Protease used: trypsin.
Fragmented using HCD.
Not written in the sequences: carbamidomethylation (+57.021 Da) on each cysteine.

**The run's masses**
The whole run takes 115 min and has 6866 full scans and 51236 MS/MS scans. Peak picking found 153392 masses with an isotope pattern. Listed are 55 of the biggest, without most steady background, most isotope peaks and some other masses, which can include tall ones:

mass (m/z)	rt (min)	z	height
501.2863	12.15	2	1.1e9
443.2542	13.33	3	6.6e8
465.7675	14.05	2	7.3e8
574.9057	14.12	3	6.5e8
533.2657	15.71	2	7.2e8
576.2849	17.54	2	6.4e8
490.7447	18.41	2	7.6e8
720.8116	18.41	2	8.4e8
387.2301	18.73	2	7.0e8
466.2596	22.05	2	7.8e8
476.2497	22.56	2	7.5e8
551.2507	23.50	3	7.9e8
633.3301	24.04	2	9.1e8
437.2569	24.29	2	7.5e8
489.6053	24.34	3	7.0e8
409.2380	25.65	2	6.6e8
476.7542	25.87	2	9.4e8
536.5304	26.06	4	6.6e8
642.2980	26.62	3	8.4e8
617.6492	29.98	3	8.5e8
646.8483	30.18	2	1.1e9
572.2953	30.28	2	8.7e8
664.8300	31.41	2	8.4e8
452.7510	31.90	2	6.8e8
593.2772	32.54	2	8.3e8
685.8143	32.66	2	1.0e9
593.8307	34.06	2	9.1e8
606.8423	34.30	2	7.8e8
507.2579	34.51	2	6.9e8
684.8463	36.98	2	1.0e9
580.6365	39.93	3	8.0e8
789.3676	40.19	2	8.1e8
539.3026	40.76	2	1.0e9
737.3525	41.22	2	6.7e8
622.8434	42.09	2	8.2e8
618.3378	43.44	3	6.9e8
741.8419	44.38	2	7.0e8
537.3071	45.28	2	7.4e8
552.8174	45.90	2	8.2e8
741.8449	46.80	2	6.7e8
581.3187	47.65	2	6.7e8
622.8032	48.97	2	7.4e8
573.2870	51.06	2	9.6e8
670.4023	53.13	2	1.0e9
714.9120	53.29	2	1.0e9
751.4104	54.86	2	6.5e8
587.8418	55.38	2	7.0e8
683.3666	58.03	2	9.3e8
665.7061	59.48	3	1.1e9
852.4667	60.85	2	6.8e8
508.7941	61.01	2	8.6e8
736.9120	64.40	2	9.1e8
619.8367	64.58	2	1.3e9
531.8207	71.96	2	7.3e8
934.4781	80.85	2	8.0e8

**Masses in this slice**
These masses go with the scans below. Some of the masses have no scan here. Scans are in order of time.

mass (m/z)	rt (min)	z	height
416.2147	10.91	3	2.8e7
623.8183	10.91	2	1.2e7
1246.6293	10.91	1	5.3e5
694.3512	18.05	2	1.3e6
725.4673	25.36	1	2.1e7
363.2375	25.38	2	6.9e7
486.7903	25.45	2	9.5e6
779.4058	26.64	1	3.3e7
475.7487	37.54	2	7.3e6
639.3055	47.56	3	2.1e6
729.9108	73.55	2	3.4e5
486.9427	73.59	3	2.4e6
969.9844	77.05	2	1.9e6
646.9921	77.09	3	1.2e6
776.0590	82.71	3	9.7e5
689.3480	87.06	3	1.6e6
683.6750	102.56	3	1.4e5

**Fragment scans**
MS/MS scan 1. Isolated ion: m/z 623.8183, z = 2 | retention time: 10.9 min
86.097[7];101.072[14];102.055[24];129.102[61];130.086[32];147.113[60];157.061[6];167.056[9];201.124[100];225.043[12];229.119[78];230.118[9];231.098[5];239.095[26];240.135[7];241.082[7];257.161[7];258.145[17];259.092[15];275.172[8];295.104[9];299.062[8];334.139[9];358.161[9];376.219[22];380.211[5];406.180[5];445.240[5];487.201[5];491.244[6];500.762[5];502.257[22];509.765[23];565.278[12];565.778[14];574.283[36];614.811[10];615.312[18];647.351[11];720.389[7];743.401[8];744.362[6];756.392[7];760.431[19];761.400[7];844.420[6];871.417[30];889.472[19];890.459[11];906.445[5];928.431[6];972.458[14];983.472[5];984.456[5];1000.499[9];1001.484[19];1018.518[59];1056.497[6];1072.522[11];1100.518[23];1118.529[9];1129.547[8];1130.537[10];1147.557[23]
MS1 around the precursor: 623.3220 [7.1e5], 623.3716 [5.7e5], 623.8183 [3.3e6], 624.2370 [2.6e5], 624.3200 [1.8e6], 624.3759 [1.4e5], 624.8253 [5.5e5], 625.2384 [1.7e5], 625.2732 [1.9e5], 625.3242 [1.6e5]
Top candidate: VEEELRDTQK (very high)
What each peak is: 86.097 is imm(L/I), 101.072 is imm(Q), 102.055 is imm(E), 129.102 is y1-H2O+, 130.086 is y1-NH3+, 147.113 is y1+, 201.124 is a2+, 229.119 is b2+, 231.098 is int EE-CO, 241.082 is int EE-H2O, 257.161 is y2-H2O+, 258.145 is y2-NH3+, 259.092 is int EE, 275.172 is y2+, 358.161 is b3+, 376.219 is y3+, 445.240 is y7++, 487.201 is b4+, 491.244 is y4+, 500.762 is y8-H2O++, 509.765 is y8++, 565.278 is y9-H2O++, 565.778 is y9-NH3++, 574.283 is y9++, 614.811 is p-H2O++, 615.312 is p-NH3++, 647.351 is y5+, 743.401 is y6-NH3+, 756.392 is b6+, 760.431 is y6+, 871.417 is b7+, 889.472 is y7+, 972.458 is b8+, 1000.499 is y8-H2O+, 1001.484 is y8-NH3+, 1018.518 is y8+, 1072.522 is a9+, 1100.518 is b9+, 1129.547 is y9-H2O+, 1130.537 is y9-NH3+, 1147.557 is y9+

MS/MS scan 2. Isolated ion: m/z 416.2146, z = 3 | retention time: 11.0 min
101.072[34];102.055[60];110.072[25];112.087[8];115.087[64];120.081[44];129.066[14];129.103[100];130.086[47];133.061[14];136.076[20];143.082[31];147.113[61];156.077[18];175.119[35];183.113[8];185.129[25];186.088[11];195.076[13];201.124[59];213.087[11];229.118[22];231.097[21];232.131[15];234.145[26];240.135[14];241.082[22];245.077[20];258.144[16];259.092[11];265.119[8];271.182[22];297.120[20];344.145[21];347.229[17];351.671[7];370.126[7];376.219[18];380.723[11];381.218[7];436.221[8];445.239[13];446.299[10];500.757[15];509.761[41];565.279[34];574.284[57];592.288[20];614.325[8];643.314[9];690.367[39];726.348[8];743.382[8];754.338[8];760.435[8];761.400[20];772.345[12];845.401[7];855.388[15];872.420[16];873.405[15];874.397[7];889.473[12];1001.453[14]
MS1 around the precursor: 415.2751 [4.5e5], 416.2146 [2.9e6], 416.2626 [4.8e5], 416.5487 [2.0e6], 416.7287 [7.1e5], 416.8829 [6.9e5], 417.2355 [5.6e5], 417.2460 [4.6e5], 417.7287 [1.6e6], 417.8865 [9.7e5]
Same neutral mass as scan 1, at another charge and at about the same time. The peaks in common include scan 1's b2+, y1+, y3+, y6+, y7+, y7++, y8++ and y9++.
Top candidate: VEEELRDTQK (very high)
What each peak is: 101.072 is imm(Q), 102.055 is imm(E), 112.087 is imm(R-NH3), 129.103 is y1-H2O+, 130.086 is y1-NH3+, 147.113 is y1+, 201.124 is a2+, 229.118 is b2+, 258.144 is y2-NH3+, 376.219 is y3+, 380.723 is y6++, 445.239 is y7++, 500.757 is y8-H2O++, 509.761 is y8++, 565.279 is y9-H2O++, 574.284 is y9++, 760.435 is y6+, 889.473 is y7+

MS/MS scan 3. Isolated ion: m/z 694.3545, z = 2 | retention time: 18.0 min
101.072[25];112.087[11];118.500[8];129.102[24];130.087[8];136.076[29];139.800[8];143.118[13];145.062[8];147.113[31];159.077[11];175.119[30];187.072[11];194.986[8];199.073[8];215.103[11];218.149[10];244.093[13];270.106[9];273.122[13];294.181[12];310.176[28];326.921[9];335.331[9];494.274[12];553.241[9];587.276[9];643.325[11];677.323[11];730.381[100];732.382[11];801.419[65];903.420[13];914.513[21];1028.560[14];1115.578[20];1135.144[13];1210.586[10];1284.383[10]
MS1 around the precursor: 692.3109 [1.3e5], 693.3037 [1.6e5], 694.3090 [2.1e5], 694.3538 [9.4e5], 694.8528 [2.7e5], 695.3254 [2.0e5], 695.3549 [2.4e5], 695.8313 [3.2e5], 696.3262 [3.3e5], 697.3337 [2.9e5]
Top candidate: SGQSNLAPSNGSLR (very high)
What each peak is: 101.072 is imm(Q), 112.087 is imm(R-NH3), 145.062 is b2+, 175.119 is y1+, 273.122 is b3+, 587.276 is b6+, 730.381 is y7+, 801.419 is y8+, 914.513 is y9+, 1028.560 is y10+, 1115.578 is y11+

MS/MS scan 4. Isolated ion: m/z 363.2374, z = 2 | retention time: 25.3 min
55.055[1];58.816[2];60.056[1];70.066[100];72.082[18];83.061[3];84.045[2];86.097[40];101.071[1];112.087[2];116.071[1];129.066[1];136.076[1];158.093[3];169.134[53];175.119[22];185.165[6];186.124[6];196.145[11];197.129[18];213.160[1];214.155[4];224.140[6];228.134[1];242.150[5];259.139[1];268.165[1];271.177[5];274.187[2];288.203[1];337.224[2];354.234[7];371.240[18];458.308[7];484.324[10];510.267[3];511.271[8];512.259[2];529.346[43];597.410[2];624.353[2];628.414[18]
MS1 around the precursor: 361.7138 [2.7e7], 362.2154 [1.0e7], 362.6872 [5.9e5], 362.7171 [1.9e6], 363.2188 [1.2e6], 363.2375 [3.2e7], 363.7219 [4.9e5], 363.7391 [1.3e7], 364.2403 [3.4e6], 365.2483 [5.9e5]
Top candidate: PVAGLLR (very high)
What each peak is: 70.066 is imm(P), 72.082 is imm(V), 86.097 is imm(L/I), 101.071 is int AG-CO, 112.087 is imm(R-NH3), 129.066 is int AG, 158.093 is y1-NH3+, 169.134 is a2+, 175.119 is y1+, 197.129 is b2+, 228.134 is int VAG, 242.150 is int AGL, 268.165 is b3+, 271.177 is y2-NH3+, 288.203 is y2+, 354.234 is p-H2O++, 458.308 is y4+, 529.346 is y5+, 628.414 is y6+

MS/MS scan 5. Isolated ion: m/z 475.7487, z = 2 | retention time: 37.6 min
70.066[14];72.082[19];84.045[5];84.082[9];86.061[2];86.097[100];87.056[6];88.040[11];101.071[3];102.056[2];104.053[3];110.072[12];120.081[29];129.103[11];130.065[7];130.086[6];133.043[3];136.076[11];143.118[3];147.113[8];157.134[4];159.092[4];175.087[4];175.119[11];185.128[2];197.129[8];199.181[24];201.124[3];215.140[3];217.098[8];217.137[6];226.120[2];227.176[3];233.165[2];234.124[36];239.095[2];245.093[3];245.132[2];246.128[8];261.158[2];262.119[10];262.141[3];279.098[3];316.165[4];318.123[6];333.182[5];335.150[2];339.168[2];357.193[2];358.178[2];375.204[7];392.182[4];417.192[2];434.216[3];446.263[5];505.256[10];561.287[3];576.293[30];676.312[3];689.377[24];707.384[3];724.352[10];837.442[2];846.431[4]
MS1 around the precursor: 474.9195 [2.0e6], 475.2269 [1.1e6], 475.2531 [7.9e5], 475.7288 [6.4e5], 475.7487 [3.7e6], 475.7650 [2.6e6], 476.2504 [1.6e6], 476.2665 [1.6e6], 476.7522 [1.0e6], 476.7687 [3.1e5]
Top candidate: NFLAAVCR (very high)
What each peak is: 72.082 is imm(V), 86.097 is imm(L/I), 87.056 is a1+, 120.081 is imm(F), 133.043 is imm(C(cam)), 157.134 is int LA-CO, 175.119 is y1+, 185.128 is int LA, 233.165 is int FL-CO, 234.124 is a2+, 245.093 is b2-NH3+, 261.158 is int FL, 262.119 is b2+, 318.123 is y2-NH3+, 335.150 is y2+, 357.193 is b3-H2O+, 358.178 is b3-NH3+, 375.204 is b3+, 417.192 is y3-NH3+, 434.216 is y3+, 505.256 is y4+, 576.293 is y5+, 689.377 is y6+
Looks chimeric with: LIYDLADK, 2+, precursor 475.76. Ions: 147.113 is y1+, 227.176 is b2+, 262.141 is y2+, 446.263 is y4+, 561.287 is y5+, 724.352 is y6+, 837.442 is y7+

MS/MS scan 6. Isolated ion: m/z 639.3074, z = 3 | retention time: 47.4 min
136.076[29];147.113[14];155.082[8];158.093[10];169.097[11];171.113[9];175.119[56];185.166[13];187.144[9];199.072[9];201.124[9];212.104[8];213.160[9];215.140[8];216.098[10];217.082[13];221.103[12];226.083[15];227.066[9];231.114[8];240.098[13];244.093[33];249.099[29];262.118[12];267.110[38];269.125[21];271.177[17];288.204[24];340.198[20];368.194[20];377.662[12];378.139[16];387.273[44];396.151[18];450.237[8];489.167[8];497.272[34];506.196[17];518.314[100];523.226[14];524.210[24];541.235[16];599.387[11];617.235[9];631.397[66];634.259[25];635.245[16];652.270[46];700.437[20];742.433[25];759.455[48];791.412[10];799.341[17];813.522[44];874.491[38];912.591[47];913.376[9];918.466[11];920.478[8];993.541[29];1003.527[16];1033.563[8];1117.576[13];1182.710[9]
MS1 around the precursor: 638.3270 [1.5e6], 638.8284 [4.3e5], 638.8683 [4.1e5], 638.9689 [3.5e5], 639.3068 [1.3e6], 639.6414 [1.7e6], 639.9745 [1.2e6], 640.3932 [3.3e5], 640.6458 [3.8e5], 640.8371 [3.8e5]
Top candidate: EHEQQFNEDQLMVLR (very high)
What each peak is: 158.093 is y1-NH3+, 175.119 is y1+, 185.166 is int VL-CO, 213.160 is int VL, 216.098 is int NE-CO, 226.083 is int NE-H2O, 244.093 is int NE, 249.099 is b2-H2O+, 262.118 is int FN, 267.110 is b2+, 271.177 is y2-NH3+, 288.204 is y2+, 378.139 is b3-H2O+, 387.273 is y3+, 396.151 is b3+, 506.196 is b4-H2O+, 518.314 is y4+, 523.226 is int HEQQ, 524.210 is b4+, 631.397 is y5+, 634.259 is b5-H2O+, 635.245 is b5-NH3+, 652.270 is b5+, 742.433 is y6-NH3+, 759.455 is y6+, 799.341 is b6+, 874.491 is y7+, 913.376 is b7+, 1003.527 is y8+, 1117.576 is y9+

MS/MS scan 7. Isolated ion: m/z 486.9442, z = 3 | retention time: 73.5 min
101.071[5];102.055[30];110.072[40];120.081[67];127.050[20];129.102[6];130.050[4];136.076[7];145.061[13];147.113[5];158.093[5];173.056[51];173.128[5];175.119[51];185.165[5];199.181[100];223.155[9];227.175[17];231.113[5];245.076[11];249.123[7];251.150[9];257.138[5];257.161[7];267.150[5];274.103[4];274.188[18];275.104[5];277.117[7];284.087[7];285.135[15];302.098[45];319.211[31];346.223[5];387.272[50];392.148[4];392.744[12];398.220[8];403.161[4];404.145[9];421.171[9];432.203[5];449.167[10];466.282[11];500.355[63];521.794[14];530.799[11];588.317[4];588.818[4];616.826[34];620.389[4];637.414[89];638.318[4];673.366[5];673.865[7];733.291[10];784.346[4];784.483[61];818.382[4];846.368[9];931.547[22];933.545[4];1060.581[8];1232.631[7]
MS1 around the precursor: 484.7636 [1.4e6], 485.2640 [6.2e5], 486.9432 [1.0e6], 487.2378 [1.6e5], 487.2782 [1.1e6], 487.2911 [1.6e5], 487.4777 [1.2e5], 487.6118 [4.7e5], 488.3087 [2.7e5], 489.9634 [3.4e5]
Top candidate: IIGDEFFHILVR (very high)
What each peak is: 102.055 is imm(E), 110.072 is imm(H), 120.081 is imm(F), 145.061 is int GD-CO, 158.093 is y1-NH3+, 173.056 is int GD, 175.119 is y1+, 199.181 is a2+, 223.155 is int HI-CO, 227.175 is b2+, 245.076 is int DE, 249.123 is int EF-CO, 251.150 is int HI, 257.138 is int FH-CO, 257.161 is y2-NH3+, 274.188 is y2+, 277.117 is int EF, 284.087 is int GDE-H2O, 285.135 is int FH, 302.098 is int GDE, 319.211 is y5++, 387.272 is y3+, 392.148 is int DEF, 392.744 is y6++, 398.220 is int FHI, 432.203 is int FFH, 449.167 is int GDEF, 466.282 is y7++, 500.355 is y4+, 521.794 is y8-H2O++, 530.799 is y8++, 588.317 is y9++, 588.818 is y9++ M+1, 616.826 is y10++, 620.389 is y5-NH3+, 637.414 is y5+, 673.366 is y11++, 673.865 is y11++ M+1, 784.483 is y6+, 931.547 is y7+, 1232.631 is y10+

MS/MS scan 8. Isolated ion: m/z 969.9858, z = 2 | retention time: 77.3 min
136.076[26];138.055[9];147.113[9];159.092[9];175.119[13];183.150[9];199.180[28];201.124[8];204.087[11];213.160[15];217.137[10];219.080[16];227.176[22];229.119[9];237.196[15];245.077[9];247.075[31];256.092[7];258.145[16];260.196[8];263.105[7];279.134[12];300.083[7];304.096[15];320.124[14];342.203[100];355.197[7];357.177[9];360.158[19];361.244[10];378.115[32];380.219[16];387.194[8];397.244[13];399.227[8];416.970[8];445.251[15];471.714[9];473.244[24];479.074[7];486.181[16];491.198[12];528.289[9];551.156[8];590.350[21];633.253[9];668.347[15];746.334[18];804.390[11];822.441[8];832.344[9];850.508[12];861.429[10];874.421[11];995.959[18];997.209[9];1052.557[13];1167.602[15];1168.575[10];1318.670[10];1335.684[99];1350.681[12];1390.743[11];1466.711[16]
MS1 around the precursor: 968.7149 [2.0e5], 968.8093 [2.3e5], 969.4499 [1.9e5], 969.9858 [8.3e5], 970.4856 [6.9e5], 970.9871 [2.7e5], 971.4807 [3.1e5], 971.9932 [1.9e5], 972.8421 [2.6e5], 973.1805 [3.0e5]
Top candidate: LIDMMPADSDFITQLTK (very high)
What each peak is: 147.113 is y1+, 199.180 is a2+, 227.176 is b2+, 342.203 is b3+, 360.158 is int IDM, 361.244 is y3+, 378.115 is int DMM, 445.251 is a4+, 473.244 is b4+, 486.181 is int PADSD, 491.198 is int IDMM, 590.350 is y5+, 633.253 is int PADSDF, 668.347 is y12++, 850.508 is y7+, 1052.557 is y9+, 1167.602 is y10+, 1318.670 is y12-NH3+, 1335.684 is y12+, 1466.711 is y13+

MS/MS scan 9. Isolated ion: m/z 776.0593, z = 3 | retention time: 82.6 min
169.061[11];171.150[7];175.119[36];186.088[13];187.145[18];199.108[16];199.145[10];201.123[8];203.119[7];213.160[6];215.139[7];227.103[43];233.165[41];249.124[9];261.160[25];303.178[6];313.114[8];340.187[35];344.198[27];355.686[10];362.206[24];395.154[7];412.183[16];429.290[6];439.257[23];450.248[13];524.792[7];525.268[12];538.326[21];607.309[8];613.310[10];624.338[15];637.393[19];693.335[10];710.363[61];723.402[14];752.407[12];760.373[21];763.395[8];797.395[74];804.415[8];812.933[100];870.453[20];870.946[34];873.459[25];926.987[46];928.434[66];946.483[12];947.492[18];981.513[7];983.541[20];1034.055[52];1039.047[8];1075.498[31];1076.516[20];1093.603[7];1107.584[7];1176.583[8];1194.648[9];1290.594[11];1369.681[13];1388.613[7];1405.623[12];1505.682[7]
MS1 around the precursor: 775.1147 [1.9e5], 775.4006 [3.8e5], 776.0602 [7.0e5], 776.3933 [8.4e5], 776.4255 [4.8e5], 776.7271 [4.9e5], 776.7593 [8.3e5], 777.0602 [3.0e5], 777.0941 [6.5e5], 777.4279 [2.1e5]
Top candidate: ANPEIVVVVDNTFMSPYFQR (very high)
What each peak is: 169.061 is b2-NH3+, 175.119 is y1+, 186.088 is b2+, 303.178 is y2+, 340.187 is int PEI, 355.686 is y5++, 395.154 is b4-NH3+, 412.183 is b4+, 439.257 is int PEIV, 450.248 is y3+, 525.268 is b5+, 538.326 is int PEIVV, 607.309 is b6-NH3+, 613.310 is y4+, 624.338 is b6+, 637.393 is int PEIVVV, 693.335 is y5-NH3+, 710.363 is y5+, 723.402 is b7+, 797.395 is y6+, 928.434 is y7+, 1075.498 is y8+, 1290.594 is y10+, 1405.623 is y11+

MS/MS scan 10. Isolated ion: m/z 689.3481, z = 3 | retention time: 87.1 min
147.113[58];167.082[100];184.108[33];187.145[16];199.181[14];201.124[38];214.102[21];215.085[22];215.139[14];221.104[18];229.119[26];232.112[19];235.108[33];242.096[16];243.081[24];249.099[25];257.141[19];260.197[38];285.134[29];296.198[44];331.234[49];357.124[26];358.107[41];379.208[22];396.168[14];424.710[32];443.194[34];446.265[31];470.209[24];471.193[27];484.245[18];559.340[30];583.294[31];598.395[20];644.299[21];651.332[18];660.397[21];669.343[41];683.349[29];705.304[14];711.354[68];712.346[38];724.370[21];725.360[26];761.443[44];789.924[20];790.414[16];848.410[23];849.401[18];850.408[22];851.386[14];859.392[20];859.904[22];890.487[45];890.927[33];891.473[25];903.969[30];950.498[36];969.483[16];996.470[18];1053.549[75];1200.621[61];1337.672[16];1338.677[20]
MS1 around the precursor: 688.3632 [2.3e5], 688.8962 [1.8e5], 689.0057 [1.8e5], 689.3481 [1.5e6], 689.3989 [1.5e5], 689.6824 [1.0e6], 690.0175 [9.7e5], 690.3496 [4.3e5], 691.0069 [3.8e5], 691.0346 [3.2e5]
Top candidate: QMDLLQHFYETTLDALK (very high)
What each peak is: 147.113 is y1+, 187.145 is int TL-CO, 201.124 is int DL-CO, 215.139 is int TL, 229.119 is int DL, 232.112 is a2+, 242.096 is b2-H2O+, 243.081 is b2-NH3+, 257.141 is int HF-CO, 260.197 is y2+, 285.134 is int HF, 331.234 is y3+, 357.124 is b3-H2O+, 358.107 is b3-NH3+, 379.208 is int LQH, 424.710 is b7-H2O++, 446.265 is y4+, 470.209 is b4-H2O+, 471.193 is b4-NH3+, 559.340 is y5+, 583.294 is b5-H2O+, 644.299 is b10-H2O++, 660.397 is y6+, 669.343 is y11++, 683.349 is p-H2O+++, 711.354 is b6-H2O+, 712.346 is b6-NH3+, 724.370 is y12-H2O++, 761.443 is y7+, 789.924 is y13++, 848.410 is b7-H2O+, 849.401 is b7-NH3+, 859.392 is b14-H2O++, 859.904 is b14-NH3++, 890.487 is y8+, 903.969 is y15++, 969.483 is y16++, 996.470 is b8-NH3+, 1053.549 is y9+, 1200.621 is y10+, 1337.672 is y11+, 1338.677 is y11+ M+1

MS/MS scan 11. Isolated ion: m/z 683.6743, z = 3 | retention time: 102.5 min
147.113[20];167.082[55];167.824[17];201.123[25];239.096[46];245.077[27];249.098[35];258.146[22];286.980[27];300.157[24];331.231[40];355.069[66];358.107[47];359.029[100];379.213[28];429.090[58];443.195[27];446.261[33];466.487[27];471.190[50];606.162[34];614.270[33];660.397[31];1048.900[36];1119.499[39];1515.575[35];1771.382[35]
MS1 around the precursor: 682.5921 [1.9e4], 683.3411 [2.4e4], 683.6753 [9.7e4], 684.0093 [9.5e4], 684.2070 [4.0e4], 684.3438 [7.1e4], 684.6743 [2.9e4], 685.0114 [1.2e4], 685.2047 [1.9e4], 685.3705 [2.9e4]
Relative to scan 10, this peptide measures about 17.02 Da lighter. The peaks in common include scan 10's y1+, y3+, y4+ and y6+.
Top candidate: [Gln->pyro-Glu]-QMDLLQHFYETTLDALK (high)
What each peak is: 147.113 is y1+, 300.157 is int LDA, 331.231 is y3+, 358.107 is b3+, 443.195 is a4+, 446.261 is y4+, 471.190 is b4+, 660.397 is y6+

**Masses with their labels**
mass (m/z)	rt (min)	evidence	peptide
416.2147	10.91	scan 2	VEEELRDTQK
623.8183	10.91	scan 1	VEEELRDTQK
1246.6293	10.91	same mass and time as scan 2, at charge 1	VEEELRDTQK
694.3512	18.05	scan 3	SGQSNLAPSNGSLR
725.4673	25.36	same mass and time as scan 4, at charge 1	PVAGLLR
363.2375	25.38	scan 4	PVAGLLR
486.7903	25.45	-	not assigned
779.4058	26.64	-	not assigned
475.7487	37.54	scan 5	NFLAAVCR
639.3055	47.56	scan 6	EHEQQFNEDQLMVLR
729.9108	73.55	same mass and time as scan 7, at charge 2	IIGDEFFHILVR
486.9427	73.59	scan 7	IIGDEFFHILVR
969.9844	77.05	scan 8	LIDMMPADSDFITQLTK
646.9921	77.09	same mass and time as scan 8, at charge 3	LIDMMPADSDFITQLTK
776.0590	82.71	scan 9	ANPEIVVVVDNTFMSPYFQR
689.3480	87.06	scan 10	QMDLLQHFYETTLDALK
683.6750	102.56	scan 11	[Gln->pyro-Glu]-QMDLLQHFYETTLDALK